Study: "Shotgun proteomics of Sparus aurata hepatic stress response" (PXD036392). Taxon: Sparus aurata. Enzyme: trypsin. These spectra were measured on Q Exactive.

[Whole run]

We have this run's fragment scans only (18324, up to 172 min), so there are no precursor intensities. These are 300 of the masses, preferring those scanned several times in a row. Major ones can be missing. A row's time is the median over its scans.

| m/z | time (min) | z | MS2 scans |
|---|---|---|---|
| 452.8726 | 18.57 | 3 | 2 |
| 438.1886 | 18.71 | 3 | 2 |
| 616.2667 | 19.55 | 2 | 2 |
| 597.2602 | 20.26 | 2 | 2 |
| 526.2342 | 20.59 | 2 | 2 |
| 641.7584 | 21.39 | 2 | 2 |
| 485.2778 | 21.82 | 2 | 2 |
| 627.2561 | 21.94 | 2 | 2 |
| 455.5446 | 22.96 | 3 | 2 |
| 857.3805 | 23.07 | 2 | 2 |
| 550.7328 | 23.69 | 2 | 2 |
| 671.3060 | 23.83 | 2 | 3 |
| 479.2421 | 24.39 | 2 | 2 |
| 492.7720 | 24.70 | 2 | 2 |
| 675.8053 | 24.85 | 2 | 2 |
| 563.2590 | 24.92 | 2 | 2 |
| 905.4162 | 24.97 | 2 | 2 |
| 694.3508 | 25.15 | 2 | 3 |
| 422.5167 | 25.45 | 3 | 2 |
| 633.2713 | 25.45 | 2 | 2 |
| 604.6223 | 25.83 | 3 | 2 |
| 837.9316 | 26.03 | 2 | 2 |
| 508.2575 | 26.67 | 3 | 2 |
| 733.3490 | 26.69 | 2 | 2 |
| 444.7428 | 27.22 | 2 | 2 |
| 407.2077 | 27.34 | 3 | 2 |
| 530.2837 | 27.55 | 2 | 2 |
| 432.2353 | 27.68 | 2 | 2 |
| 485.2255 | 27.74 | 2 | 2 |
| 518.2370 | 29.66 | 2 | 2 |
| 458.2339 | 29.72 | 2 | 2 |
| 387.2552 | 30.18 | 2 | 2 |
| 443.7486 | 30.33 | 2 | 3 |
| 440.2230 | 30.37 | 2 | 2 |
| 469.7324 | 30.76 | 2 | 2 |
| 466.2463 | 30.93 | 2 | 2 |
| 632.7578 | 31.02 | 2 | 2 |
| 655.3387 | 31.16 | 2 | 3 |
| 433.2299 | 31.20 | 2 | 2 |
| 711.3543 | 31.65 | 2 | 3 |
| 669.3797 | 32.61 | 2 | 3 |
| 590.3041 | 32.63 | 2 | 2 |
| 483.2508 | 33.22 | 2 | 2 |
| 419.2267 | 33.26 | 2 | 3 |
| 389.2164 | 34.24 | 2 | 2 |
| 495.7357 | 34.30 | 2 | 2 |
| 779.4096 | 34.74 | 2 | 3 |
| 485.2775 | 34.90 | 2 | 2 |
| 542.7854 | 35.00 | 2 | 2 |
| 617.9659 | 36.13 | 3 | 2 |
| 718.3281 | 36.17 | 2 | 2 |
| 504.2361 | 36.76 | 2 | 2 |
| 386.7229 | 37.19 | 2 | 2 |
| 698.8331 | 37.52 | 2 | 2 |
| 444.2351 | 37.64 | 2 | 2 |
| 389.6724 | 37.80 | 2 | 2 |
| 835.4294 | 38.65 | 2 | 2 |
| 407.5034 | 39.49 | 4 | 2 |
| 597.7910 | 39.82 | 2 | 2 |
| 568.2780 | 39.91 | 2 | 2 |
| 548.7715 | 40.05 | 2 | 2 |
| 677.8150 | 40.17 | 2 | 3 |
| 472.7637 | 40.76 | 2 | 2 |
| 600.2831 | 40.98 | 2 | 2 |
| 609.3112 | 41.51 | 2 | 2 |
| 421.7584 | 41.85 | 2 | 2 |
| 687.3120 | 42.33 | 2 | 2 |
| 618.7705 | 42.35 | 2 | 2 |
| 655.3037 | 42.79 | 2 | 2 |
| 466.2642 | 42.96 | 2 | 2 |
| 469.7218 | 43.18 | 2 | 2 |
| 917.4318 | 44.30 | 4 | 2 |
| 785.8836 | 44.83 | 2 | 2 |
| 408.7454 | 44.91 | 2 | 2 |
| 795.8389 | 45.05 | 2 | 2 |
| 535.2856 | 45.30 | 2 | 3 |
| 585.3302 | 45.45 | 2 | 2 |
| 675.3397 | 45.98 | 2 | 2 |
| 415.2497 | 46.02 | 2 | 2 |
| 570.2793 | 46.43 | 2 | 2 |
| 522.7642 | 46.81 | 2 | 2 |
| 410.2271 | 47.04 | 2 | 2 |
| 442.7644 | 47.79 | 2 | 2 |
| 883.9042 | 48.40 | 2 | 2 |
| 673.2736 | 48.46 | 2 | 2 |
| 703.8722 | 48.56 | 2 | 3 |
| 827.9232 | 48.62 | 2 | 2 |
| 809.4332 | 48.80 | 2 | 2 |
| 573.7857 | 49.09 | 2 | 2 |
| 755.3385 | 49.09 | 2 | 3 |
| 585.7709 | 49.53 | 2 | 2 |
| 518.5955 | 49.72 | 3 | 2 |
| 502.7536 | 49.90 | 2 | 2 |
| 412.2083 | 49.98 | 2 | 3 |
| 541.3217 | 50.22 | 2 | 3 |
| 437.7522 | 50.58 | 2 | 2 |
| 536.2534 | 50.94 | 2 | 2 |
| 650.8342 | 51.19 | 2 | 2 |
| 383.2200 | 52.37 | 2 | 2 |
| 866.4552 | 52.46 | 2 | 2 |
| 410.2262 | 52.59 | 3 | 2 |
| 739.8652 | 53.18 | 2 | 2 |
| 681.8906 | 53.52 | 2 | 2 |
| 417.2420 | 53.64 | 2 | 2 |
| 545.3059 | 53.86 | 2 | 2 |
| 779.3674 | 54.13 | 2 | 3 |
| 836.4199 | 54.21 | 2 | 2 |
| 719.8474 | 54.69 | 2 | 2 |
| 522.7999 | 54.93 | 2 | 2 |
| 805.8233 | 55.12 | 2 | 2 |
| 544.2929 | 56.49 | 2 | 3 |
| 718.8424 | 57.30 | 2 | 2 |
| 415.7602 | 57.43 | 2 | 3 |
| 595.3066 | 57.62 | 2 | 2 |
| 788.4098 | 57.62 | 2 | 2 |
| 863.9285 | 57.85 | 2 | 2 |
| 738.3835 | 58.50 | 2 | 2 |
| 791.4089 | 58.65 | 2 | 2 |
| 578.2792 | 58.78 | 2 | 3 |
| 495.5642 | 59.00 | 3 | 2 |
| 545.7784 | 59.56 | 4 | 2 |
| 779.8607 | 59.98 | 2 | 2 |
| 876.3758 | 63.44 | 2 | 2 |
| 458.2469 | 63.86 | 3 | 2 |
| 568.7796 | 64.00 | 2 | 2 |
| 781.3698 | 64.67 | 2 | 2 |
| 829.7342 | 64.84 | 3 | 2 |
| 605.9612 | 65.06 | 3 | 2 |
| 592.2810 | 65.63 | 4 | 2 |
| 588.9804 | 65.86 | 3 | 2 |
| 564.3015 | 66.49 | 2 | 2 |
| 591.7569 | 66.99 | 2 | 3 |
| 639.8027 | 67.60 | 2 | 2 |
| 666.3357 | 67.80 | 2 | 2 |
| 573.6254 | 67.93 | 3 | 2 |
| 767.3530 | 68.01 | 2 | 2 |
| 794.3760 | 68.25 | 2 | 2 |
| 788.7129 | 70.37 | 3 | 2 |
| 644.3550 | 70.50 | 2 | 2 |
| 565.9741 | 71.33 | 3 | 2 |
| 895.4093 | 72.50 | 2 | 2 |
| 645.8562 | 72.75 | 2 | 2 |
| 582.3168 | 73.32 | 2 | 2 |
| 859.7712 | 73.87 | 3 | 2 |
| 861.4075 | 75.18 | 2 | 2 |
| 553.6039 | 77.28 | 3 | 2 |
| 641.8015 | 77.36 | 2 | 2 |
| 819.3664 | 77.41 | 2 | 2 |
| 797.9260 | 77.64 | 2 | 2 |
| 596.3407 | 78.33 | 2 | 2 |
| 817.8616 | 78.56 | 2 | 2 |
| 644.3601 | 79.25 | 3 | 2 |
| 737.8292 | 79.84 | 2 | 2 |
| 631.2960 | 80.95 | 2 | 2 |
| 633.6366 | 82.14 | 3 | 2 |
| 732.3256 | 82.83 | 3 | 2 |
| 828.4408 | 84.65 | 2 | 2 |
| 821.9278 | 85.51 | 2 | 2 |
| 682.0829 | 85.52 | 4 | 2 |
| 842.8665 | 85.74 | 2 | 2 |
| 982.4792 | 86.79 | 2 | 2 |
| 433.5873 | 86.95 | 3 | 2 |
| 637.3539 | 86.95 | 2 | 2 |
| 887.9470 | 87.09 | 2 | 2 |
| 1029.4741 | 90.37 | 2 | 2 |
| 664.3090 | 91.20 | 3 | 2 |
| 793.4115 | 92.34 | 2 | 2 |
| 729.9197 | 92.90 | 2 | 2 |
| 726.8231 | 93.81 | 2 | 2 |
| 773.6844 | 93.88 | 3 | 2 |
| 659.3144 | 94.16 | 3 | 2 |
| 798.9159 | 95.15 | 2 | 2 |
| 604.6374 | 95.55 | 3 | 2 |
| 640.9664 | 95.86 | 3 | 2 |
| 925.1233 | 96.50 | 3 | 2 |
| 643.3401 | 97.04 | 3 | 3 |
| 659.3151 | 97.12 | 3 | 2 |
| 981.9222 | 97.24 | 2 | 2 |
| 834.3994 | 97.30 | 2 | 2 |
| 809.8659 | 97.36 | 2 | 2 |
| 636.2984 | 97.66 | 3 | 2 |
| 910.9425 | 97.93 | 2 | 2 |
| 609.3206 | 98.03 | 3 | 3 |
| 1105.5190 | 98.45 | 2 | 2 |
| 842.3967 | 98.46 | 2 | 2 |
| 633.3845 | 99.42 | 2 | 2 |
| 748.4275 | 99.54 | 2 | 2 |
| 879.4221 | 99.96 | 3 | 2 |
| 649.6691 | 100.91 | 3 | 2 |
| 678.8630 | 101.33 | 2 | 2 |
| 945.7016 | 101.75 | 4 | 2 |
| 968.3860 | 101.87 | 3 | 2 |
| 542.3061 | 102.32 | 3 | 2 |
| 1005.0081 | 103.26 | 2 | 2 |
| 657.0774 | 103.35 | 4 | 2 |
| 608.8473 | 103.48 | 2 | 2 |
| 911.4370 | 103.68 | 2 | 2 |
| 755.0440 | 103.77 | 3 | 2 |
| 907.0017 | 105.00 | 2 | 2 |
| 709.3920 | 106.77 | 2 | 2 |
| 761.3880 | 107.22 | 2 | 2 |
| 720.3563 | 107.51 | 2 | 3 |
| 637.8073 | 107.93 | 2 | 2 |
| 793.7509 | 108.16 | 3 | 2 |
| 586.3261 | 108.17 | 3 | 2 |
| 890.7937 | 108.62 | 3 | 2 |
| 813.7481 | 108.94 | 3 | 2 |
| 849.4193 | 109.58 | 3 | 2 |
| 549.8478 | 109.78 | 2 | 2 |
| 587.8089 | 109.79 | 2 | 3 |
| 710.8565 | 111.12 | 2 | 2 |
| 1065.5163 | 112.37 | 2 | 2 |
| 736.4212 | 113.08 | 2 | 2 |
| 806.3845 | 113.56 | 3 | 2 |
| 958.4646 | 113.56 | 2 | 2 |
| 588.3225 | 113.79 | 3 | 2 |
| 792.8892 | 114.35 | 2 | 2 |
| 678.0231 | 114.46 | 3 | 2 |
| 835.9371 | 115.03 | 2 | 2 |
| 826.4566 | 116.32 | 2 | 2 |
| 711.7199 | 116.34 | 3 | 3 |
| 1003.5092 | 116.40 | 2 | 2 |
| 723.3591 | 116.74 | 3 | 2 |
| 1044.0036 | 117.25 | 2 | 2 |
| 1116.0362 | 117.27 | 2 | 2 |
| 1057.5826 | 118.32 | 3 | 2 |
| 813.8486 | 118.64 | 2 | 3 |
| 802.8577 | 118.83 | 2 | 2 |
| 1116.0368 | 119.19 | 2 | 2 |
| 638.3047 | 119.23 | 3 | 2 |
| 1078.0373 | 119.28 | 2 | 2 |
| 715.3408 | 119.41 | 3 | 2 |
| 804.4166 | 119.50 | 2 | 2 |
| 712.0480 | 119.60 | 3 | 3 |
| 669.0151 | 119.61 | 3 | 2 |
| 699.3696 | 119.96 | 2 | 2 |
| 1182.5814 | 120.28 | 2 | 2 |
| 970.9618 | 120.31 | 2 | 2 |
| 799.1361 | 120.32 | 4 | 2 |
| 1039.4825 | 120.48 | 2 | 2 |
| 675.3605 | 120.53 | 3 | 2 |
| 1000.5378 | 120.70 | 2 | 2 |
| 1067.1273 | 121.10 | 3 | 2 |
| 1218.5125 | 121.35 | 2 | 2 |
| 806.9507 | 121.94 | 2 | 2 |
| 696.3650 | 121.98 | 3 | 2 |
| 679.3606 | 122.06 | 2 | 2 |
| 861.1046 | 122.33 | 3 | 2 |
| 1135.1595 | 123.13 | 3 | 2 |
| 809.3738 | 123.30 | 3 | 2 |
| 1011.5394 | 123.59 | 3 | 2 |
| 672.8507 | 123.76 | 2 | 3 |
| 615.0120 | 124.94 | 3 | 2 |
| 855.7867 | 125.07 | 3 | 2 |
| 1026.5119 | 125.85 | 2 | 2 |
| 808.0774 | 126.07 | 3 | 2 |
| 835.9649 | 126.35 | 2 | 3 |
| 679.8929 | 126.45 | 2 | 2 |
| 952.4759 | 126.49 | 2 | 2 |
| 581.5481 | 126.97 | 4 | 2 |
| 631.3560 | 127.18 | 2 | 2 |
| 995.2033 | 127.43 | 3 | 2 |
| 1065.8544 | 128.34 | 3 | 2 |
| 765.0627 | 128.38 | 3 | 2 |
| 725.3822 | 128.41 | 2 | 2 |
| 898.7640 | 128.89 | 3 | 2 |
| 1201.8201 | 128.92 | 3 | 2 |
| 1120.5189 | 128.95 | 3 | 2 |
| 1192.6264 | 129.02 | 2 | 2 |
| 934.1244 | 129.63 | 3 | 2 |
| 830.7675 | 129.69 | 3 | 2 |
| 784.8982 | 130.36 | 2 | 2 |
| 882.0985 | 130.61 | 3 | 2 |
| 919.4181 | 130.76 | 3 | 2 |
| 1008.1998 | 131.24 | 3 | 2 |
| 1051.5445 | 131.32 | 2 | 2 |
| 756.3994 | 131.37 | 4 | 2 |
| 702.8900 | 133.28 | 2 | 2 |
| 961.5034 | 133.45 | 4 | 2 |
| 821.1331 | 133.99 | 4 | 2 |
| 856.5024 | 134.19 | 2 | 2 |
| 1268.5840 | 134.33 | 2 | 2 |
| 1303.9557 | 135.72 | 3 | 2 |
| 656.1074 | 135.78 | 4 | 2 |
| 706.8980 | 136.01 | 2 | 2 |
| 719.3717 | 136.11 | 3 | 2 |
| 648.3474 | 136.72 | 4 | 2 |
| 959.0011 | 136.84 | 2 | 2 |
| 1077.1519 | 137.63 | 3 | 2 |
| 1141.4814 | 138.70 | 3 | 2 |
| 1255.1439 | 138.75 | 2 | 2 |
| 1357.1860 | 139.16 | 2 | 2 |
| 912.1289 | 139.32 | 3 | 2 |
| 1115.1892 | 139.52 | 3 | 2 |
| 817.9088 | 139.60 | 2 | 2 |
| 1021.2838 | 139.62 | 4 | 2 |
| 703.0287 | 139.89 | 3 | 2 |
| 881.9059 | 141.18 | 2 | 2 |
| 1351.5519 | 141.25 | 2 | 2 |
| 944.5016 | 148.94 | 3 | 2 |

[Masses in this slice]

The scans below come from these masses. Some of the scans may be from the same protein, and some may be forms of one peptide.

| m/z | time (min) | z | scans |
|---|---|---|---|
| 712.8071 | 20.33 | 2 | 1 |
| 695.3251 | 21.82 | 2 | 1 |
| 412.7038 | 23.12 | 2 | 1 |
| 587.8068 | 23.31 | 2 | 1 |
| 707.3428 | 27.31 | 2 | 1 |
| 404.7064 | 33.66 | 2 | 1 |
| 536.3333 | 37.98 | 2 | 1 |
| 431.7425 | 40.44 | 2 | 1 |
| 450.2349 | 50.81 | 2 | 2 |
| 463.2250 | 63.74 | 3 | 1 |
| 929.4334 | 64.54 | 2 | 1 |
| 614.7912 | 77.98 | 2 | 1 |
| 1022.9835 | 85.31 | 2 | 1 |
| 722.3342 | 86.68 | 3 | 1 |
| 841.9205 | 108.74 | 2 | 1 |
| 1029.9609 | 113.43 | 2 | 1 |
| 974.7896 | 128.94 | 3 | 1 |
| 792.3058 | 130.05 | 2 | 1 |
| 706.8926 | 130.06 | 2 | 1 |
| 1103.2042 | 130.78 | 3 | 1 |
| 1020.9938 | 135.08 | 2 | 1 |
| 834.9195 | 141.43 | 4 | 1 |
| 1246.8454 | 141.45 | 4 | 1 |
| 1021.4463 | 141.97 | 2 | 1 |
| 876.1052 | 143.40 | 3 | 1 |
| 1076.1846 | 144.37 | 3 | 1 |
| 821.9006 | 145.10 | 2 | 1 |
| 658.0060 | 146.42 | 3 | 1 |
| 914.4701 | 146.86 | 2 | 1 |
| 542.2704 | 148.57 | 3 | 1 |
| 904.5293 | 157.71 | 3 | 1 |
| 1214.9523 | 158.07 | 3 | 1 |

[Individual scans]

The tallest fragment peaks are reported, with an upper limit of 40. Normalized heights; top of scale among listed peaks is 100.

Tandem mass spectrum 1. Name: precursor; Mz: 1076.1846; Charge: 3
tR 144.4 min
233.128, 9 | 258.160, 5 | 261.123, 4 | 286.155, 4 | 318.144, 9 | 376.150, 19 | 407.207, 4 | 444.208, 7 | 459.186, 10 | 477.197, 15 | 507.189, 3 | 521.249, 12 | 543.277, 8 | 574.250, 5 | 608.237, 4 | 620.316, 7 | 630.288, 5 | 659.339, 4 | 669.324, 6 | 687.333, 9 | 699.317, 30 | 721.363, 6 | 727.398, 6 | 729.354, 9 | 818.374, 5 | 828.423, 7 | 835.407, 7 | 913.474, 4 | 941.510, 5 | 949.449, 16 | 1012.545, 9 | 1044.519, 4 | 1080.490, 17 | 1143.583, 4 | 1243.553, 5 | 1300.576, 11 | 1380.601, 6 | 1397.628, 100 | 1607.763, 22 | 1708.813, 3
What it could be:
1. WVDTQVVLAMPYDTPIPGYMNNTVNTMR (prob. 99%)
Source protein: Alpha-1,4 glucan phosphorylase (PYGL, A0A671WEA0)
Fragment ions: 407.207 [y3 +TMR], 521.249 [y4 +N], 620.316 [y5 +V], 721.363 [y6 +T], 835.407 [y7 +N], 949.449 [y8 +N], 1080.490 [y9 +M], 1243.553 [y10 +Y], 1300.576 [y11 +G], 1397.628 [y12 +P], 699.317 [y12²⁺], 1607.763 [y14 +PI], 1708.813 [y15 +T], 286.155 [b2 +WV], 630.288 [b5 +DTQ], 729.354 [b6 +V], 828.423 [b7 +V], 941.510 [b8 +L], 1012.545 [b9 +A], 1143.583 [b10 +M], 818.374 [y7-NH3], 1380.601 [y12-NH3], 258.160 [a2], 233.128 [PY-CO internal], 261.123 [PY internal], 318.144 [PGY internal], 376.150 [PYD internal], 444.208 [VDTQ internal], 477.197 [PYDT internal], 507.189 [MPYD internal], 574.250 [PYDTP internal], 687.333 [PYDTPI internal]

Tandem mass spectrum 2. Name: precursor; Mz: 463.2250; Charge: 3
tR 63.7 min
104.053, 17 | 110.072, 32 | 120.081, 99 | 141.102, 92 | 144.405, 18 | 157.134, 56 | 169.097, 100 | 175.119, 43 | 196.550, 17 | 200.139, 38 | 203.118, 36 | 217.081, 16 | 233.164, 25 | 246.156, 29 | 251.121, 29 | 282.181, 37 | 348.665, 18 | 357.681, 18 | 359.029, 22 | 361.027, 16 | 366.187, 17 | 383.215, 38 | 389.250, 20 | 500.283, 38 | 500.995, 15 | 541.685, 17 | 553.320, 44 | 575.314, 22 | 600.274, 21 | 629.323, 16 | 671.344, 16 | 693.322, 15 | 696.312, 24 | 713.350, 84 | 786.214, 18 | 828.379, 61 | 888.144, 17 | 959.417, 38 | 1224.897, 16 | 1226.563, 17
What it could be: not identified

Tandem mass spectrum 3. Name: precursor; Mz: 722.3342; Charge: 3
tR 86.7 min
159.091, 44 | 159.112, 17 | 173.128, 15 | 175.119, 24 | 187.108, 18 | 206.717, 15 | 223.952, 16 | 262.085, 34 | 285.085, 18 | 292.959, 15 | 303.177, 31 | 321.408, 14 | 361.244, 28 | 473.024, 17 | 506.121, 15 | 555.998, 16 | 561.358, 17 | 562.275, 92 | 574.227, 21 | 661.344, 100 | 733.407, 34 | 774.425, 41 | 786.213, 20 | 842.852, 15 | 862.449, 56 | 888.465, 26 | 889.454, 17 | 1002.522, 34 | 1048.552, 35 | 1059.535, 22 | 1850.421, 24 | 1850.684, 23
What it could be:
1. TC(cam)QTTVNWDGNNLVC(cam)VQR (prob. 99%)
Source protein: Cellular retinoic acid-binding protein 1 (rbp5, A0A671WK85)
Fragment ions: 175.119 [y1 +R], 303.177 [y2 +Q], 562.275 [y4 +C(cam)V], 661.344 [y5 +V], 774.425 [y6 +L], 888.465 [y7 +N], 1002.522 [y8 +N], 1059.535 [y9 +G], 262.085 [b2 +TC(cam)], 574.227 [b5-H2O], 159.091 [Imm-W]
Probably co-isolated: VGGM(ox)TKPTTLISVEGDTVTLK, charge 3, m/z 721.72; its peaks: 361.244 [y3], 561.358 [y5], 733.407 [y7], 862.449 [y8], 1048.552 [y10]

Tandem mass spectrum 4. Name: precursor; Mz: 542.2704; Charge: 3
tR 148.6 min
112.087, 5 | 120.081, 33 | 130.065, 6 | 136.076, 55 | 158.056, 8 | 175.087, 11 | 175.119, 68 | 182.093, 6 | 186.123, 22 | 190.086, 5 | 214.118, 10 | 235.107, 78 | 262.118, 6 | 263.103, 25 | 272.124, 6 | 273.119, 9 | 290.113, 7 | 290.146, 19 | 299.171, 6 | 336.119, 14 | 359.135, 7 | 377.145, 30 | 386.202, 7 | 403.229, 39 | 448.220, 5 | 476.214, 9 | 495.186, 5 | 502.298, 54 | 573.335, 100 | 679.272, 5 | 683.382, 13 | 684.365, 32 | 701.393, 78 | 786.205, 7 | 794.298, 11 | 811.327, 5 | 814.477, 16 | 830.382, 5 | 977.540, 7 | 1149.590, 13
What it could be:
1. DFNVGDYIQAVLDR (prob. 99%)
Source protein: Alpha-1,4 glucan phosphorylase (PYGL, A0A671WEA0)
Fragment ions: 175.119 [y1 +R], 290.146 [y2 +D], 403.229 [y3 +L], 502.298 [y4 +V], 573.335 [y5 +A], 701.393 [y6 +Q], 814.477 [y7 +I], 977.540 [y8 +Y], 1149.590 [y10 +GD], 263.103 [b2 +DF], 377.145 [b3 +N], 476.214 [b4 +V], 811.327 [b7 +GDY], 273.119 [y2-NH3], 386.202 [y3-NH3], 683.382 [y6-H2O], 684.365 [y6-NH3], 359.135 [b3-H2O], 794.298 [b7-NH3], 235.107 [a2], 448.220 [a4], 186.123 [NV-CO internal], 214.118 [NV internal], 262.118 [FN internal], 272.124 [VGD internal], 299.171 [QAV internal], 336.119 [GDY internal], 112.087 [Imm-R-NH3], 120.081 [Imm-F], 136.076 [Imm-Y]

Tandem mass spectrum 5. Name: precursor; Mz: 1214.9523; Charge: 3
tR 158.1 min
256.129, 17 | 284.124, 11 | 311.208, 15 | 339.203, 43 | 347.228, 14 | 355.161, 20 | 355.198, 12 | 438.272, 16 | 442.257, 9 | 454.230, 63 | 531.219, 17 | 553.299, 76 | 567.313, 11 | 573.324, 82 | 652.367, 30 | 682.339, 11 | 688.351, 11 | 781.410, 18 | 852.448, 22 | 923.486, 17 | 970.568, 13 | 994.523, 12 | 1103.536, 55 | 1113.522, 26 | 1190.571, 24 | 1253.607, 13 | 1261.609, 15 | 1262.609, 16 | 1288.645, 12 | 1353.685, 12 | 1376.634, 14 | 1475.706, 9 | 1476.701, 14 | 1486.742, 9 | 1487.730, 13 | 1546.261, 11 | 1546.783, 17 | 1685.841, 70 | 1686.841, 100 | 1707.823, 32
What it could be:
1. VDPAAVVEAAAEEVLVTATVPLVDASPGNFDPEVTK with a sodium ion in place of a proton (+21.982 Da); the site is not settled (prob. 90%)
Source protein: Ribosome binding protein 1b (LOC115581698, A0A671V3Q8)
Fragment ions: 347.228 [y3 +VTK], 573.324 [y5 +PE], 688.351 [y6 +D], 1103.536 [y10], 1190.571 [y11 +S], 1261.609 [y12 +A], 1376.634 [y13 +D], 1475.706 [y14 +V], 1685.841 [y16 +PL], 454.230 [b5], 553.299 [b6 +V], 652.367 [b7 +V], 781.410 [b8 +E], 852.448 [b9 +A], 923.486 [b10 +A], 994.523 [b11 +A], 1486.742 [b15], 1487.730 [y29-NH3²⁺], 256.129 [ASP internal], 284.124 [DPA internal], 339.203 [PAAV internal], 355.161 [DPAA internal], 438.272 [PAAVV internal], 531.219 [PGNFD internal], 567.313 [PAAVVE internal], 1262.609 [y12+i], 1476.701 [y14+i], 1686.841 [y16+i]

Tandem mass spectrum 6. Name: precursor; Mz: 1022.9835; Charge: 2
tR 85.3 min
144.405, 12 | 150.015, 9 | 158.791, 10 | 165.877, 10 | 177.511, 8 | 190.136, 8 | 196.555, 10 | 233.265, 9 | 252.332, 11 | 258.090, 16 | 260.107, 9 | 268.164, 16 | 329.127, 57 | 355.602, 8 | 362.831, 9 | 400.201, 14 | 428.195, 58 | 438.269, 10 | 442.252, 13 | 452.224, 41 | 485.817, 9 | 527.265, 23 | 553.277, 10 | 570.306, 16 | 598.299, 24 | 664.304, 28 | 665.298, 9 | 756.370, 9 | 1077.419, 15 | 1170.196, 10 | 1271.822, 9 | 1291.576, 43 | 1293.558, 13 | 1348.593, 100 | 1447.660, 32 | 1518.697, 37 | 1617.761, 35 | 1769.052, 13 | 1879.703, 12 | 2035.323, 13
What it could be:
1. C(cam)PAVVAVGPC(cam)EQLPDYNR (prob. 99%)
Source protein: Mitochondrial-processing peptidase subunit beta (UQCRC1, A0A671VLZ9)
Fragment ions: 452.224 [y3 +YNR], 664.304 [y5 +PD], 1291.576 [y10], 1348.593 [y11 +G], 1447.660 [y12 +V], 1518.697 [y13 +A], 1617.761 [y14 +V], 258.090 [b2 +C(cam)P], 329.127 [b3 +A], 428.195 [b4 +V], 527.265 [b5 +V], 598.299 [b6 +A], 400.201 [a4], 570.306 [a6], 268.164 [PAV internal], 438.269 [PAVVA internal]

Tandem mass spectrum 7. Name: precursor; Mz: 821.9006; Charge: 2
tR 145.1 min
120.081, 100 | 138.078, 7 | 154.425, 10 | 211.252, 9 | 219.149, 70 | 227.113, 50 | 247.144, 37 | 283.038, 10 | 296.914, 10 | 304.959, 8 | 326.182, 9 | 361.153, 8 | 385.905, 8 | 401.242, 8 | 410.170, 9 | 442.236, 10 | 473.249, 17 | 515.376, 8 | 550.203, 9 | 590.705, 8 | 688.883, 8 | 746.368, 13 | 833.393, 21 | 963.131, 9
What it could be:
1. VFFDSTLSC(cam)IFVHA (prob. 90%)
Source protein: Histamine N-methyltransferase (hnmt, A0A671XNE4)
Fragment ions: 227.113 [y2 +HA], 326.182 [y3 +V], 473.249 [y4 +F], 746.368 [y6 +C(cam)I], 833.393 [y7 +S], 247.144 [b2 +VF], 219.149 [a2], 361.153 [LSC(cam) internal], 410.170 [FFD internal], 120.081 [Imm-F]

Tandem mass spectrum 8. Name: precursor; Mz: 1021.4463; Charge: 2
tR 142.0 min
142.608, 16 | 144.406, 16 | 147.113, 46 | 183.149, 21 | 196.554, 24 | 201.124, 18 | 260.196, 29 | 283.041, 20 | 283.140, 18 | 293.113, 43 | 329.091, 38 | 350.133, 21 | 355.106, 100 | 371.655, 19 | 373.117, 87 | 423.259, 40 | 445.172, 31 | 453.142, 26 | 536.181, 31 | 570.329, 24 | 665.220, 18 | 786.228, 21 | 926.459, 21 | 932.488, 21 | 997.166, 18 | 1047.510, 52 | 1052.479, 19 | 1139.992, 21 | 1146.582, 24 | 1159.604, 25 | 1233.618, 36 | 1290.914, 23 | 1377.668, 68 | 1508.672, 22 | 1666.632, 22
What it could be:
1. (pyro)-QTC(cam)YEGSSVDSFQFYLK (prob. 99%)
Source protein: Histamine N-methyltransferase (hnmt, A0A671XNE4)
Fragment ions: 147.113 [y1 +K], 260.196 [y2 +L], 423.259 [y3 +Y], 570.329 [y4 +F], 932.488 [y7 +SFQ], 1047.510 [y8 +D], 1146.582 [y9 +V], 1233.618 [y10 +S], 1377.668 [y12 +GS], 373.117 [b3 +(pyro)-QTC(cam)], 536.181 [b4 +Y], 665.220 [b5 +E], 355.106 [b3-H2O], 293.113 [YE internal], 350.133 [YEG internal], 453.142 [C(cam)YE internal]

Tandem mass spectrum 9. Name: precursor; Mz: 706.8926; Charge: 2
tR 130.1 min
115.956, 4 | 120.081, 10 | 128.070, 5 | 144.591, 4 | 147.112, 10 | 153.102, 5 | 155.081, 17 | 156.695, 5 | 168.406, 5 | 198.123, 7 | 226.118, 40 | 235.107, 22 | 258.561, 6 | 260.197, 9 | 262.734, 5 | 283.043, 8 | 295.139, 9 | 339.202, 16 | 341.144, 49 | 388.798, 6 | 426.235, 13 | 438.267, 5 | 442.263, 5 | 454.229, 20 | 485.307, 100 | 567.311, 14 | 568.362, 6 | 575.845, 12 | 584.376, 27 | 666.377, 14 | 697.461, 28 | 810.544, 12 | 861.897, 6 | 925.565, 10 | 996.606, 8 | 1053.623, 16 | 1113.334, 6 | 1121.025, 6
What it could be:
1. DFPGADIIVPQIK (prob. 99%)
Source protein: Aminomethyltransferase (AMT, A0A671YXI7)
Fragment ions: 147.112 [y1 +K], 260.197 [y2 +I], 485.307 [y4 +PQ], 584.376 [y5 +V], 697.461 [y6 +I], 810.544 [y7 +I], 925.565 [y8 +D], 996.606 [y9 +A], 1053.623 [y10 +G], 575.845 [y11²⁺ +P], 235.107 [a2], 155.081 [PG internal], 198.123 [PQ-CO internal], 226.118 [PQ internal], 339.202 [PQI internal], 341.144 [PGAD internal], 438.267 [IVPQ internal], 454.229 [PGADI internal], 567.311 [PGADII internal], 120.081 [Imm-F]

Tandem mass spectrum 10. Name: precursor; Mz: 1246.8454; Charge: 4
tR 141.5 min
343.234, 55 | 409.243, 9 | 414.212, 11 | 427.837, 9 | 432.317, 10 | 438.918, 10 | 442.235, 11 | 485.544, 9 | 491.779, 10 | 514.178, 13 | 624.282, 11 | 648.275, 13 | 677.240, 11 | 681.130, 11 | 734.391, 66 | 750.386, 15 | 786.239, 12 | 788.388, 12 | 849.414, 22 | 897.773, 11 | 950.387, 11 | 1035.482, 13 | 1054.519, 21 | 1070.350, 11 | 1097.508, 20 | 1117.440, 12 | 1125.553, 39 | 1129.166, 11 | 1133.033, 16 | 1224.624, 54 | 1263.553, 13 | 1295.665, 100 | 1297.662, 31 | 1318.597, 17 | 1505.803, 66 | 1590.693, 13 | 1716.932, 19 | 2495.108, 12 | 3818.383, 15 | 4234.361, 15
What it could be: unassigned

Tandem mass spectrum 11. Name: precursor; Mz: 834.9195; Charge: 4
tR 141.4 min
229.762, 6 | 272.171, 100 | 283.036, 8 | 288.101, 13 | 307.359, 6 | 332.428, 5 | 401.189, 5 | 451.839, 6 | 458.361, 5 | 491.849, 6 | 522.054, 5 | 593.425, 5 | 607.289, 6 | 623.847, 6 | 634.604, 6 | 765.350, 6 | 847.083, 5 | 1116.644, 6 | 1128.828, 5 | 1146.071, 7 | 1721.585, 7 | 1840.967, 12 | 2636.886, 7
What it could be:
1. (ac)-MNLTAENHC(cam)IPLSDGNRIPLLGLGTYGDPR (prob. 60%)
Source protein: NADP-dependent oxidoreductase domain-containing protein (LOC115587196, A0A671YX22), if the peptide is right
Fragment ions: 272.171 [y2 +PR], 607.289 [y5 +YGD], 765.350 [y7 +GT], 288.101 [b2 +(ac)-MN], 401.189 [b3 +L]

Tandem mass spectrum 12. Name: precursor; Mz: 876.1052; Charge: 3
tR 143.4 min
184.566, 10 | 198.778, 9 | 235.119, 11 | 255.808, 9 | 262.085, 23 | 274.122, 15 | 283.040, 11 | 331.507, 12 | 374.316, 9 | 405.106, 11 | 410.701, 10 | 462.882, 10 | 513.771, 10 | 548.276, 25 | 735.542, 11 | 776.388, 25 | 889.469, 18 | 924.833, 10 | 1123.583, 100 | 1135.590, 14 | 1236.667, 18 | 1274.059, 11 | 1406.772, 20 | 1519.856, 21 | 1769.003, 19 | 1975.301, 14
What it could be:
1. TC(cam)EDSQLC(cam)IIAVLPHILDTGASGR (prob. 90%)
Source protein: Protein disulfide-isomerase A6 (PDIA6, A0A671WDS1)
Fragment ions: 548.276 [y6], 776.388 [y8 +LD], 889.469 [y9 +I], 513.771 [y10²⁺ +H], 1123.583 [y11 +P], 1236.667 [y12 +L], 1406.772 [y14 +AV], 1519.856 [y15 +I], 262.085 [b2 +TC(cam)], 235.119 [PH internal], 274.122 [LC(cam) internal], 405.106 [C(cam)ED internal]

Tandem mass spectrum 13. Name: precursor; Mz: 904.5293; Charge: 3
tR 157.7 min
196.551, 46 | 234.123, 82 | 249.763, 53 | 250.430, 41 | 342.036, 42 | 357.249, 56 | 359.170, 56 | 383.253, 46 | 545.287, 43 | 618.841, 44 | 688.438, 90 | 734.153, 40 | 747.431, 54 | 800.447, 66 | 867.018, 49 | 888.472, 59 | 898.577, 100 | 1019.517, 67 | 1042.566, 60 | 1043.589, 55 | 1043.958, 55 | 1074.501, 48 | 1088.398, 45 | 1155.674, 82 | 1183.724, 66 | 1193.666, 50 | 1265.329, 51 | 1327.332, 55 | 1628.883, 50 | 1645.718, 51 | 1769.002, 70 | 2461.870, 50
What it could be:
1. NFPPGPIILPILGNILELSLENPLK (prob. 60%)
Source protein: Cytochrome P450 2F2-like (LOC115585903, A0A671VJE1), if the peptide is right
Fragment ions: 357.249 [y3 +PLK], 800.447 [y7], 1042.566 [y9 +EL], 1155.674 [y10 +L], 359.170 [b3 +NFP], 234.123 [a2]

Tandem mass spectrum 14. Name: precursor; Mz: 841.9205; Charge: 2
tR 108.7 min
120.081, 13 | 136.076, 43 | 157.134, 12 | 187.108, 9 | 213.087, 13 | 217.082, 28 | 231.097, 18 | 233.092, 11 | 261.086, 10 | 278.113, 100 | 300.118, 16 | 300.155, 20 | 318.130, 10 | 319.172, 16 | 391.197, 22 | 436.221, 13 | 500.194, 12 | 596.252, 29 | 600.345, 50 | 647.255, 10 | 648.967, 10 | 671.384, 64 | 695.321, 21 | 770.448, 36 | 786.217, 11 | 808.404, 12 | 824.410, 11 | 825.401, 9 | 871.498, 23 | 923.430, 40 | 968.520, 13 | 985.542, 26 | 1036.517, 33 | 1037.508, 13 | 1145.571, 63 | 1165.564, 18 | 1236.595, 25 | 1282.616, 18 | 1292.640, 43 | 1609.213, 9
What it could be:
1. YNIFC(cam)NTVAPLAGSR (prob. 99%)
Source protein: Peroxisomal multifunctional enzyme type 2 (HSD17B4, A0A671UV56)
Fragment ions: 319.172 [y3 +GSR], 600.345 [y6 +PLA], 671.384 [y7 +A], 770.448 [y8 +V], 871.498 [y9 +T], 985.542 [y10 +N], 1145.571 [y11 +C(cam)], 1292.640 [y12 +F], 278.113 [b2 +YN], 391.197 [b3 +I], 968.520 [y10-NH3], 261.086 [b2-NH3], 120.081 [Imm-F], 136.076 [Imm-Y]
Probably co-isolated: TDTEAELDLVC(cam)SMAK, charge 2, m/z 841.88; its peaks: 217.082 [b2], 318.130 [b3], 436.221 [y4], 596.252 [y5], 647.255 [b6], 695.321 [y6], 808.404 [y7], 923.430 [y8], 1036.517 [y9], 1165.564 [y10], 1236.595 [y11]

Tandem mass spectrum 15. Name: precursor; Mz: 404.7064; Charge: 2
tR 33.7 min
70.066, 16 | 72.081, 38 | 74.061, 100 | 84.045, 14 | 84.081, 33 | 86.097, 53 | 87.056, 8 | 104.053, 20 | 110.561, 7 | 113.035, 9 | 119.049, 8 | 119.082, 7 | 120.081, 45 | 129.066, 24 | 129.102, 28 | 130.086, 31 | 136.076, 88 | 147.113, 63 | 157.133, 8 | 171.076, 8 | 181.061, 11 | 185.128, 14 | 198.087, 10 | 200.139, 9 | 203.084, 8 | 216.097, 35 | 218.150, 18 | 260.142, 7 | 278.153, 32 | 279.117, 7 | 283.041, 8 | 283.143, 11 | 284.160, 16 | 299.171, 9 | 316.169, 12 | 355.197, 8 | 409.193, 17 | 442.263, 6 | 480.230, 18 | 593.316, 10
What it could be:
1. TNLAMMK (prob. 90%)
Fragment ions: 147.113 [y1 +K], 278.153 [y2 +M], 409.193 [y3 +M], 480.230 [y4 +A], 593.316 [y5 +L], 216.097 [b2 +TN], 129.102 [y1-H2O], 130.086 [y1-NH3], 260.142 [y2-H2O], 198.087 [b2-H2O], 74.061 [a1], 157.133 [LA-CO internal], 185.128 [LA internal], 203.084 [AM internal], 299.171 [NLA internal], 316.169 [LAM internal], 84.081 [Imm-K-NH3], 86.097 [Imm-L/I], 87.056 [Imm-N], 104.053 [Imm-M]

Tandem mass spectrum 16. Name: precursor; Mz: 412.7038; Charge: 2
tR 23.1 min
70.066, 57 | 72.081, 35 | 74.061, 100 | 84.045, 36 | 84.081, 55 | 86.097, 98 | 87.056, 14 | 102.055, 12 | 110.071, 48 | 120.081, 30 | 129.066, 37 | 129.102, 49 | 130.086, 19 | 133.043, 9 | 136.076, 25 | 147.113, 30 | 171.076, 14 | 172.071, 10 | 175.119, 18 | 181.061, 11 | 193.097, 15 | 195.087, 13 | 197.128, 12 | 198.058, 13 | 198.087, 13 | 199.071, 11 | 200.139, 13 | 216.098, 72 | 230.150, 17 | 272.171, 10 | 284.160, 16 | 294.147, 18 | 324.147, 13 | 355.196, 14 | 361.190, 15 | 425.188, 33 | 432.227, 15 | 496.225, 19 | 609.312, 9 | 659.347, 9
Relative to scan 15, the neutral mass is about 15.99 Da heavier. The peaks in common include scan 15's b2 and y1. Moved by the same mass: scan 15's y2 to 294.147, y3 to 425.188, y4 to 496.225, y5 to 609.312.
What it could be:
1. TNLAMM(ox)K (prob. 90%)
Fragment ions: 147.113 [y1 +K], 294.147 [y2 +M(ox)], 425.188 [y3 +M], 496.225 [y4 +A], 609.312 [y5 +L], 216.098 [b2 +TN], 129.102 [y1-H2O], 130.086 [y1-NH3], 230.150 [y2-CH4SO], 361.190 [y3-CH4SO], 432.227 [y4-CH4SO], 198.087 [b2-H2O], 199.071 [b2-NH3], 74.061 [a1], 84.081 [Imm-K-NH3], 86.097 [Imm-L/I], 87.056 [Imm-N]

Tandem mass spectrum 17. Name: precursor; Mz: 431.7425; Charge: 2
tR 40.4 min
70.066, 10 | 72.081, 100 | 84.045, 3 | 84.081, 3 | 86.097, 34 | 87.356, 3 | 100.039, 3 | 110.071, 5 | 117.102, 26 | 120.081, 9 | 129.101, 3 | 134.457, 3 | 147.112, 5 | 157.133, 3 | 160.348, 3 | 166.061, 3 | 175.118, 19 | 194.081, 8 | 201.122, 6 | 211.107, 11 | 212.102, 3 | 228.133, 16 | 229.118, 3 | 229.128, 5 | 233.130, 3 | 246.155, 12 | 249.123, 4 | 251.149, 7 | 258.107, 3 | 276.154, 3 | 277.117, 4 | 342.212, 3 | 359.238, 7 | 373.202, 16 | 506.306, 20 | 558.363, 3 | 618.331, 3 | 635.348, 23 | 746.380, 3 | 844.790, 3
What it could be:
1. VQEFLAR (prob. 99%)
Source protein: UTP--glucose-1-phosphate uridylyltransferase (UGP2, A0A671WT44)
Fragment ions: 175.118 [y1 +R], 246.155 [y2 +A], 359.238 [y3 +L], 506.306 [y4 +F], 635.348 [y5 +E], 228.133 [b2 +VQ], 229.128 [y2-NH3], 342.212 [y3-NH3], 746.380 [y6-NH3], 373.202 [y6-H2O²⁺], 211.107 [b2-NH3], 249.123 [EF-CO internal], 258.107 [QE internal], 277.117 [EF internal], 72.081 [Imm-V], 84.045 [Imm-E-H2O], 86.097 [Imm-L/I], 120.081 [Imm-F]

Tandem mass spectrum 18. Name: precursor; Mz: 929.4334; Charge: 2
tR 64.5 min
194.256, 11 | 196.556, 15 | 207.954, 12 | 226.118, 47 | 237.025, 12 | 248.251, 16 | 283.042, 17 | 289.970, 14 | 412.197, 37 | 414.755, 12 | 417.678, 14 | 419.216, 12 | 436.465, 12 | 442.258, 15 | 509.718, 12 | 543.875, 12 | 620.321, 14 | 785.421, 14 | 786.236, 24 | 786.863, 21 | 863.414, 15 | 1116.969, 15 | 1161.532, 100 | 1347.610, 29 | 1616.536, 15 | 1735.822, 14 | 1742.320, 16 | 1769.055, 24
What it could be:
1. PSTPQWPSNQDGSLTDK (prob. 90%)
Source protein: trypsin (LOC115589972, A0A671UCY9)
Fragment ions: 620.321 [y6], 863.414 [y8 +QD], 1161.532 [y11 +PSN], 1347.610 [y12 +W], 786.863 [y14²⁺ +PQ], 412.197 [PQW internal]

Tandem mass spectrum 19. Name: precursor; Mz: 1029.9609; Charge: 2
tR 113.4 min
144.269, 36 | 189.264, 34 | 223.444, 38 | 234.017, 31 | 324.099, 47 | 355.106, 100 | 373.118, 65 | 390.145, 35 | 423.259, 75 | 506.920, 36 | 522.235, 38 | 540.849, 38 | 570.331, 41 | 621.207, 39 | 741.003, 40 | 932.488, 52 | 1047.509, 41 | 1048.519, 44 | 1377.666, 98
Compared with scan 8, this peptide measures about 17.03 Da heavier. Recurring here: that scan's y3, y4, y7, y8 and y12. Shifted by that mass: scan 8's b3 to 390.145.
What it could be:
1. QTC(cam)YEGSSVDSFQFYLK (prob. 90%)
Source protein: Histamine N-methyltransferase (hnmt, A0A671XNE4)
Fragment ions: 423.259 [y3 +YLK], 570.331 [y4 +F], 932.488 [y7 +SFQ], 1047.509 [y8 +D], 1377.666 [y12], 390.145 [b3 +QTC(cam)], 373.118 [b3-NH3], 324.099 [C(cam)Y internal], 1048.519 [y8+i]

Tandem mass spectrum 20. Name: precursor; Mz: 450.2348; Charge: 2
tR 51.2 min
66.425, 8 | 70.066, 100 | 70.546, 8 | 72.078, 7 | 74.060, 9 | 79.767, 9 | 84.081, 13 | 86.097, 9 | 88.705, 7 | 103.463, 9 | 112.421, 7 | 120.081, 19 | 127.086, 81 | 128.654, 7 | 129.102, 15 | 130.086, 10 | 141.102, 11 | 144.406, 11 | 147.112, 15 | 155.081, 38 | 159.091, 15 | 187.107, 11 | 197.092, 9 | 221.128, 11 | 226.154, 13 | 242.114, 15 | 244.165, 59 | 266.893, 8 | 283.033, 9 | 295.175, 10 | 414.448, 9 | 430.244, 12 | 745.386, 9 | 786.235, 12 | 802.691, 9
What it could be:
1. GPSVEWPK (prob. 99%)
Source protein: UTP--glucose-1-phosphate uridylyltransferase (UGP2, A0A671WT44)
Fragment ions: 147.112 [y1 +K], 244.165 [y2 +P], 430.244 [y3 +W], 745.386 [y6 +SVE], 155.081 [b2 +GP], 242.114 [b3 +S], 129.102 [y1-H2O], 130.086 [y1-NH3], 226.154 [y2-H2O], 127.086 [a2], 187.107 [SV internal], 70.066 [Imm-P], 84.081 [Imm-K-NH3], 159.091 [Imm-W]

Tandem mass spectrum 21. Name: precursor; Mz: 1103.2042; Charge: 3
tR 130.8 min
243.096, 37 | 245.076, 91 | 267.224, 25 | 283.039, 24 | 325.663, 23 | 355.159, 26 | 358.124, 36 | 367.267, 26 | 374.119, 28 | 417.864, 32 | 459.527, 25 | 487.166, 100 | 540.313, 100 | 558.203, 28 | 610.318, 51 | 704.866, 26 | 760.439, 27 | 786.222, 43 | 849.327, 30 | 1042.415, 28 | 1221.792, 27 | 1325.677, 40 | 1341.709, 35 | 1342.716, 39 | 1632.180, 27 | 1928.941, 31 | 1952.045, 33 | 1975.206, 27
What it could be:
1. (ac)-AEDEATPEQLAAIAAENAEPEAVNYKPPAQK (prob. 60%)
Source protein: Rho GDP-dissociation inhibitor 1 (ARHGDIA, A0A671TK89), if the peptide is right
Fragment ions: 540.313 [y5], 1341.709 [y12], 243.096 [b2 +(ac)-AE], 358.124 [b3 +D], 487.166 [b4 +E], 558.203 [b5 +A], 355.159 [PEQ internal], 374.119 [EDE internal], 610.318 [PEQLAA internal], 1342.716 [y12+i]

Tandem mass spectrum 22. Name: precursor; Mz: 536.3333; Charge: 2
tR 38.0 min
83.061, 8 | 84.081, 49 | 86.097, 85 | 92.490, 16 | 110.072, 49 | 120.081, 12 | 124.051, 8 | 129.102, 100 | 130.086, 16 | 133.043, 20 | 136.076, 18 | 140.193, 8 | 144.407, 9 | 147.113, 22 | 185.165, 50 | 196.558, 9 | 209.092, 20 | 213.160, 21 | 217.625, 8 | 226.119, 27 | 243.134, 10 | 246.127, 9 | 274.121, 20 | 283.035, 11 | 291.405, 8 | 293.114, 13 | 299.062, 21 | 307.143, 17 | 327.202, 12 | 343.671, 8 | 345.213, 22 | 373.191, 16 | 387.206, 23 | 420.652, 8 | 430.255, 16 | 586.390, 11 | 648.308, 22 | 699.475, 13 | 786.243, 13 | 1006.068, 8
What it could be:
1. IVC(cam)LLKPTK (prob. 99%)
Source protein: Cellular retinoic acid-binding protein 1 (rbp5, A0A671WK85)
Fragment ions: 147.113 [y1 +K], 345.213 [y3 +PT], 586.390 [y5 +LK], 699.475 [y6 +L], 430.255 [y7²⁺ +C(cam)], 213.160 [b2 +IV], 373.191 [b3 +C(cam)], 129.102 [y1-H2O], 130.086 [y1-NH3], 327.202 [y3-H2O], 185.165 [a2], 387.206 [C(cam)LL internal], 84.081 [Imm-K-NH3], 86.097 [Imm-L/I], 133.043 [Imm-C(cam)]

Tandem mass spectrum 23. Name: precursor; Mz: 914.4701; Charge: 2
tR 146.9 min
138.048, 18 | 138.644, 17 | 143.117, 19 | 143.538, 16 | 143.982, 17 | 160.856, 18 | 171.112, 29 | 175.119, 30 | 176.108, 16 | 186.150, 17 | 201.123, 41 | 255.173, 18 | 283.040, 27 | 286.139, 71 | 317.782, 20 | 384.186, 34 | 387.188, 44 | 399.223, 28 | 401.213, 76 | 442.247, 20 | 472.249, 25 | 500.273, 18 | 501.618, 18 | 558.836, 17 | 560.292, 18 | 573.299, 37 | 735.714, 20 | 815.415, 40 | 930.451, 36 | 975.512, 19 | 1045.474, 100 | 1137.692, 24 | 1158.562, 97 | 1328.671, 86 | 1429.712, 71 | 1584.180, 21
What it could be:
1. GLDITGLLDDLETAPER (prob. 99%)
Source protein: Aspartate aminotransferase (GOT1, A0A671WT87)
Fragment ions: 175.119 [y1 +R], 401.213 [y3 +PE], 472.249 [y4 +A], 573.299 [y5 +T], 930.451 [y8 +DLE], 1045.474 [y9 +D], 1158.562 [y10 +L], 1328.671 [y12 +GL], 1429.712 [y13 +T], 171.112 [b2 +GL], 286.139 [b3 +D], 399.223 [b4 +I], 500.273 [b5 +T], 384.186 [y3-NH3], 143.117 [a2], 387.188 [DITG internal]

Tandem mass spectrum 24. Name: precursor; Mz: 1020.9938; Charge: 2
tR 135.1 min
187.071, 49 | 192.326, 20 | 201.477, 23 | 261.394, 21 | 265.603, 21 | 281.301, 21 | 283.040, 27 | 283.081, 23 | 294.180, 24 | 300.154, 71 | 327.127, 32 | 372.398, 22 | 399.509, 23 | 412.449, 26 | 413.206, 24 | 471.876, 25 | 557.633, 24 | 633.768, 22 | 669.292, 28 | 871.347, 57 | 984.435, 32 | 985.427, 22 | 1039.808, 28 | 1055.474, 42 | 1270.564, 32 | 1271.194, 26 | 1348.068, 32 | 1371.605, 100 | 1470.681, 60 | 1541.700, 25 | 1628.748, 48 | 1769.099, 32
What it could be:
1. GELLSAVTNTALSDDEMFK (prob. 99%)
Source protein: Ribosome binding protein 1b (LOC115581698, A0A671V3Q8)
Fragment ions: 294.180 [y2 +FK], 669.292 [y5 +DEM], 871.347 [y7 +SD], 984.435 [y8 +L], 1055.474 [y9 +A], 1270.564 [y11 +NT], 1371.605 [y12 +T], 1470.681 [y13 +V], 1541.700 [y14 +A], 1628.748 [y15 +S], 187.071 [b2 +GE], 300.154 [b3 +L]

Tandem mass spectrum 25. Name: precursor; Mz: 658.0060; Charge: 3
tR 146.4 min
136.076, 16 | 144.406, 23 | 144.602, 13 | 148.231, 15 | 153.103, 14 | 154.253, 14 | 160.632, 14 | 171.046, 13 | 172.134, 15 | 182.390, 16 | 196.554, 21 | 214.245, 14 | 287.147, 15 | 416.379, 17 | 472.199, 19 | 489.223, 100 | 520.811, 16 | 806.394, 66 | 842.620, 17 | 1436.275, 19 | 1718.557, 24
What it could be:
1. LTFMTSTLATVFGIPGC(cam)R (prob. 60%)
Source protein: Aminomethyltransferase (AMT, A0A671YXI7), if the peptide is right
Fragment ions: 489.223 [y4], 806.394 [y7 +FGI], 472.199 [y4-NH3]

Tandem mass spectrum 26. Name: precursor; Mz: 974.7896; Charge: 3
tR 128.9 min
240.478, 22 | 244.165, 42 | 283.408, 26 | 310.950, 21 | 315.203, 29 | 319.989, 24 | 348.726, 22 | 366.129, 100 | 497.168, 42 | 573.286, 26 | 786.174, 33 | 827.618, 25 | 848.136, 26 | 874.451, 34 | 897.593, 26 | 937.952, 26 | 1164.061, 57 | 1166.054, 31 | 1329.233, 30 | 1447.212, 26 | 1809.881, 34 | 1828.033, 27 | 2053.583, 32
What it could be:
1. SDYMVGSYGPRPAEYDFLTTVEEAPK (prob. 90%)
Source protein: Rho GDP-dissociation inhibitor 1 (ARHGDIA, A0A671TK89)
Fragment ions: 244.165 [y2 +PK], 315.203 [y3 +A], 573.286 [y5 +EE], 874.451 [y8 +TTV], 1164.061 [y21²⁺], 366.129 [b3 +SDY], 497.168 [b4 +M]

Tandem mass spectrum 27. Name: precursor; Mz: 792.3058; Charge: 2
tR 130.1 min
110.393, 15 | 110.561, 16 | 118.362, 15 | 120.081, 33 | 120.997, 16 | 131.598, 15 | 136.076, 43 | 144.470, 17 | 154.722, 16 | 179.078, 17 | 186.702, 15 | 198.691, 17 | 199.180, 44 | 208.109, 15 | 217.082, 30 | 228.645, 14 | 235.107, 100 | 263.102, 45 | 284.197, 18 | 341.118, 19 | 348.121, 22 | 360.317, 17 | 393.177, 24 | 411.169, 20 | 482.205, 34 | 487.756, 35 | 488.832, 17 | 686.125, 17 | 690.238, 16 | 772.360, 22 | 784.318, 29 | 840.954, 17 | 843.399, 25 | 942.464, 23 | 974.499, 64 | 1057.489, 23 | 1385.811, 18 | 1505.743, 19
What it could be:
1. DFVDC(cam)YFDEMDK (prob. 90%)
Source protein: Cytochrome P450 2F2-like (LOC115585903, A0A671VJE1)
Fragment ions: 393.177 [y3 +MDK], 784.318 [y6 +FDE], 263.102 [b2 +DF], 235.107 [a2], 120.081 [Imm-F], 136.076 [Imm-Y]
Probably co-isolated: IIIGMDVAASEFYR, charge 2, m/z 792.91; its peaks: 772.360 [y6], 843.399 [y7], 942.464 [y8], 1057.489 [y9]

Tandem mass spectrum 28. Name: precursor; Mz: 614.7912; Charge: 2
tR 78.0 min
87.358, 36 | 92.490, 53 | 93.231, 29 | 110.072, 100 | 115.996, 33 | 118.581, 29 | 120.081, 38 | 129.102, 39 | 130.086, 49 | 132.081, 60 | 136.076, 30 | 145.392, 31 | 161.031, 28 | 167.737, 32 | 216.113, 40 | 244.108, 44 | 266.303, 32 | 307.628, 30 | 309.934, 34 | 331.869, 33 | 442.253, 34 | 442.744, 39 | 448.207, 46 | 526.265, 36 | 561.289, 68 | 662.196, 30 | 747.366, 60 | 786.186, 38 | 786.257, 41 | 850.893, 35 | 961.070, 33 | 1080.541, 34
What it could be:
1. GWTHWLEGDK (prob. 90%)
Source protein: Cellular retinoic acid-binding protein 1 (rbp5, A0A671WK85)
Fragment ions: 448.207 [y4], 561.289 [y5 +L], 747.366 [y6 +W], 244.108 [b2 +GW], 129.102 [y1-H2O], 130.086 [y1-NH3], 216.113 [a2], 110.072 [Imm-H]

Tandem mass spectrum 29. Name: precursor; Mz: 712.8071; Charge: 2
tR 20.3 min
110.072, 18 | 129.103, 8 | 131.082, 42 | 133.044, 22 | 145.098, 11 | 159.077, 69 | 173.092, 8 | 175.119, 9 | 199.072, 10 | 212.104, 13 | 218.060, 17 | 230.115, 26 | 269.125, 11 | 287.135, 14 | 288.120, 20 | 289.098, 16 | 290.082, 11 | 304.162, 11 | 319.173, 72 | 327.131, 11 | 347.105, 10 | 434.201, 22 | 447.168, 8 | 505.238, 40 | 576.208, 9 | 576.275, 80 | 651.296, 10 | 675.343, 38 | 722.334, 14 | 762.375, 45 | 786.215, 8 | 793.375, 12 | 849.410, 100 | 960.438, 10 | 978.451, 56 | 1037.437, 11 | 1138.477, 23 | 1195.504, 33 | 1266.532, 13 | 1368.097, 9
What it could be:
1. SAAGC(cam)ESSVAADGSR (prob. 99%)
Source protein: O-acyltransferase (DGAT1, A0A671U873)
Fragment ions: 175.119 [y1 +R], 319.173 [y3 +GS], 434.201 [y4 +D], 505.238 [y5 +A], 576.275 [y6 +A], 675.343 [y7 +V], 762.375 [y8 +S], 849.410 [y9 +S], 978.451 [y10 +E], 1138.477 [y11 +C(cam)], 1195.504 [y12 +G], 1266.532 [y13 +A], 159.077 [b2 +SA], 230.115 [b3 +A], 287.135 [b4 +G], 447.168 [b5 +C(cam)], 576.208 [b6 +E], 960.438 [y10-H2O], 212.104 [b3-H2O], 269.125 [b4-H2O], 131.082 [a2], 218.060 [GC(cam) internal], 289.098 [AGC(cam) internal], 290.082 [C(cam)E internal], 347.105 [GC(cam)E internal], 133.044 [Imm-C(cam)]

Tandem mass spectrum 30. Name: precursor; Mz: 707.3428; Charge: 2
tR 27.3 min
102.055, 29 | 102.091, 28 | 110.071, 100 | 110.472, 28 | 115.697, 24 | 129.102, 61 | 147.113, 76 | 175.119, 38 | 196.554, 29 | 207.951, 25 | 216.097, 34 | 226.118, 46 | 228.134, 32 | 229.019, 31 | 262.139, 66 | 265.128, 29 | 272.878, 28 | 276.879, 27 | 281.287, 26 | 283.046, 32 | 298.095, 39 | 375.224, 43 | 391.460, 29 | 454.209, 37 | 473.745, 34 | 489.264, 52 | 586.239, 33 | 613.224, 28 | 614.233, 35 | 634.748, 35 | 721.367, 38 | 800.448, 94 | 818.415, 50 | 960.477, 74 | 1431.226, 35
What it could be:
1. NTTHC(cam)PTINLDK (prob. 99%)
Source protein: Large ribosomal subunit protein uL15 (RPL27A, A0A671YIZ3)
Fragment ions: 147.113 [y1 +K], 262.139 [y2 +D], 375.224 [y3 +L], 489.264 [y4 +N], 800.448 [y7 +PTI], 960.477 [y8 +C(cam)], 216.097 [b2 +NT], 614.233 [b5 +THC(cam)], 129.102 [y1-H2O], 586.239 [a5], 228.134 [IN internal], 298.095 [HC(cam) internal], 110.071 [Imm-H]

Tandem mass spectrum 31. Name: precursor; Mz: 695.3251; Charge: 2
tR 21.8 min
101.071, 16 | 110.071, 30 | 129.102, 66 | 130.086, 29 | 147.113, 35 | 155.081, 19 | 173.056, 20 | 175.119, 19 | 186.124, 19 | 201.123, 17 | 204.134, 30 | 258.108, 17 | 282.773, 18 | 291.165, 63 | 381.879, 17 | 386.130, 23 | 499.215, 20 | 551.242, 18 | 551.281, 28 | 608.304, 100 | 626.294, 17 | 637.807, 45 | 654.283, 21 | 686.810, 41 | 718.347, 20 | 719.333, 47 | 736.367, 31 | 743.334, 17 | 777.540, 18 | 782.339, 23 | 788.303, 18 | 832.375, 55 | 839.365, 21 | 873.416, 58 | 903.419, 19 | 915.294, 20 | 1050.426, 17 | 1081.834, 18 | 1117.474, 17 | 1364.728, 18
What it could be:
1. N(deam)GSGSLHQGPYSGK (prob. 99%)
Source protein: Peroxisomal multifunctional enzyme type 2 (HSD17B4, A0A671UV56)
Fragment ions: 147.113 [y1 +K], 204.134 [y2 +G], 291.165 [y3 +S], 551.281 [y5 +PY], 608.304 [y6 +G], 736.367 [y7 +Q], 873.416 [y8 +H], 637.807 [y13²⁺], 173.056 [b2 +N(deam)G], 654.283 [b7], 782.339 [b8 +Q], 839.365 [b9 +G], 129.102 [y1-H2O], 130.086 [y1-NH3], 186.124 [y2-H2O], 718.347 [y7-H2O], 719.333 [y7-NH3], 386.130 [b5-H2O], 499.215 [b6-H2O], 686.810 [p-NH3²⁺], 155.081 [GP internal], 201.123 [SL internal], 101.071 [Imm-Q], 110.071 [Imm-H]

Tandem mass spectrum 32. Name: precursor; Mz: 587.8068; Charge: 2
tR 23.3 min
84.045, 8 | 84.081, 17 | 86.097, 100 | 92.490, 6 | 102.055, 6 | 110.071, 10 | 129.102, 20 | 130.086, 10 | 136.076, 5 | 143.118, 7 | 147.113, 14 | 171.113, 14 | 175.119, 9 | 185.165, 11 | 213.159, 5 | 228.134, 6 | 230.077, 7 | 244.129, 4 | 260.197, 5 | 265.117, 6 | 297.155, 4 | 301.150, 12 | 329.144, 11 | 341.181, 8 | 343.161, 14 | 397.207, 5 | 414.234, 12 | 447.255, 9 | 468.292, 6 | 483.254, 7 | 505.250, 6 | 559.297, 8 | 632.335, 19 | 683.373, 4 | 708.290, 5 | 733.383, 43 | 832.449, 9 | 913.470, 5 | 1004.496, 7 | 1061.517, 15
What it could be:
1. IGGDVTGQGSGVK (prob. 99%)
Source protein: YTH domain-containing family protein (YTHDF1, A0A671WJH9)
Fragment ions: 147.113 [y1 +K], 447.255 [y5], 632.335 [y7 +GQ], 733.383 [y8 +T], 832.449 [y9 +V], 1004.496 [y11 +GD], 1061.517 [y12 +G], 171.113 [b2 +IG], 228.134 [b3 +G], 343.161 [b4 +D], 129.102 [y1-H2O], 130.086 [y1-NH3], 143.118 [a2], 230.077 [GGD internal], 244.129 [SGV internal], 301.150 [GSGV internal], 329.144 [GGDV internal], 84.045 [Imm-Q-NH3], 84.081 [Imm-K-NH3], 86.097 [Imm-L/I]

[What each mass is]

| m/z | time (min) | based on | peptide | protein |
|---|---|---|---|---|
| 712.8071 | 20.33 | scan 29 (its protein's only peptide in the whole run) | SAAGC(cam)ESSVAADGSR | DGAT1 (rests on one peptide) |
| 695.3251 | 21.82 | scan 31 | N(deam)GSGSLHQGPYSGK | HSD17B4 |
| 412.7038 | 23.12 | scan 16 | TNLAMM(ox)K | - |
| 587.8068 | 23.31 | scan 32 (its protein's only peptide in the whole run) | IGGDVTGQGSGVK | YTHDF1 (rests on one peptide) |
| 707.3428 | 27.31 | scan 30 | NTTHC(cam)PTINLDK | RPL27A |
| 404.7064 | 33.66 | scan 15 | TNLAMMK | - |
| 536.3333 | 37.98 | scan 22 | IVC(cam)LLKPTK | rbp5 |
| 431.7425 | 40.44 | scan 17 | VQEFLAR | UGP2 |
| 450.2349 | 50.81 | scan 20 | GPSVEWPK | UGP2 |
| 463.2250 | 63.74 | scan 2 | unknown | - |
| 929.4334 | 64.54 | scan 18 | PSTPQWPSNQDGSLTDK | trypsin (A0A671UCY9) |
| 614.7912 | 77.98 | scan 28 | GWTHWLEGDK | rbp5 |
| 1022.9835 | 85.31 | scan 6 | C(cam)PAVVAVGPC(cam)EQLPDYNR | UQCRC1 |
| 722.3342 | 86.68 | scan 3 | TC(cam)QTTVNWDGNNLVC(cam)VQR | rbp5 |
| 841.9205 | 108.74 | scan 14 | YNIFC(cam)NTVAPLAGSR | HSD17B4 |
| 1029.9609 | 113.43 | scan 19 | QTC(cam)YEGSSVDSFQFYLK | hnmt |
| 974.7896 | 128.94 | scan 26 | SDYMVGSYGPRPAEYDFLTTVEEAPK | ARHGDIA |
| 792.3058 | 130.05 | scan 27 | DFVDC(cam)YFDEMDK | Cytochrome P450 2F2-like (A0A671VJE1) |
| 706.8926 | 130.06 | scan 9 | DFPGADIIVPQIK | AMT |
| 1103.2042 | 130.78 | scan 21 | (ac)-AEDEATPEQLAAIAAENAEPEAVNYKPPAQK (uncertain) | ARHGDIA, if the peptide is right |
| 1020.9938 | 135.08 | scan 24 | GELLSAVTNTALSDDEMFK | Ribosome binding protein 1b (A0A671V3Q8) |
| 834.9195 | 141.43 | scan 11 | (ac)-MNLTAENHC(cam)IPLSDGNRIPLLGLGTYGDPR (uncertain) | NADP-dependent oxidoreductase domain-containing protein (A0A671YX22), if the peptide is right |
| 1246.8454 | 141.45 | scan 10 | unknown | - |
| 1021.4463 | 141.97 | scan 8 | (pyro)-QTC(cam)YEGSSVDSFQFYLK | hnmt |
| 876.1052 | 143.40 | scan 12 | TC(cam)EDSQLC(cam)IIAVLPHILDTGASGR | PDIA6 |
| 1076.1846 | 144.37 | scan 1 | WVDTQVVLAMPYDTPIPGYMNNTVNTMR | PYGL |
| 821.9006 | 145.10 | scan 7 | VFFDSTLSC(cam)IFVHA | hnmt |
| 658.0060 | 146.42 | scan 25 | LTFMTSTLATVFGIPGC(cam)R (uncertain) | AMT, if the peptide is right |
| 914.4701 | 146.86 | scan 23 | GLDITGLLDDLETAPER | GOT1 |
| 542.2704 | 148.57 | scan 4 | DFNVGDYIQAVLDR | PYGL |
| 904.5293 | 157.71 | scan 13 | NFPPGPIILPILGNILELSLENPLK (uncertain) | Cytochrome P450 2F2-like (A0A671VJE1), if the peptide is right |
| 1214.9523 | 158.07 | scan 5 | VDPAAVVEAAAEEVLVTATVPLVDASPGNFDPEVTK with a sodium ion in place of a proton (+21.982 Da) (unlocalised) | Ribosome binding protein 1b (A0A671V3Q8) |

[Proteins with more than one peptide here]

- Scans 1 and 4: 2 peptides of Alpha-1,4 glucan phosphorylase (PYGL, A0A671WEA0). These scans cover residues 216-243 and 257-270 of its 853 residues.
- Scans 3, 22 and 28: 3 peptides of Cellular retinoic acid-binding protein 1 (rbp5, A0A671WK85). These scans cover residues 34-42, 85-102 and 109-118 of its 138 residues.
- Scans 5 and 24: 2 peptides of Ribosome binding protein 1b (LOC115581698, A0A671V3Q8). These scans cover residues 149-184 and 223-241 of its 762 residues.
- Scans 7, 8 and 19: 2 peptides of Histamine N-methyltransferase (hnmt, A0A671XNE4). These scans cover residues 256-272 and 526-539 of its 539 residues.
- Scans 14 and 31: 2 peptides of Peroxisomal multifunctional enzyme type 2 (HSD17B4, A0A671UV56). These scans cover residues 183-197 and 669-682 of its 735 residues.
- Scans 17 and 20: 2 peptides of UTP--glucose-1-phosphate uridylyltransferase (UGP2, A0A671WT44). These scans cover residues 68-75 and 437-443 of its 506 residues.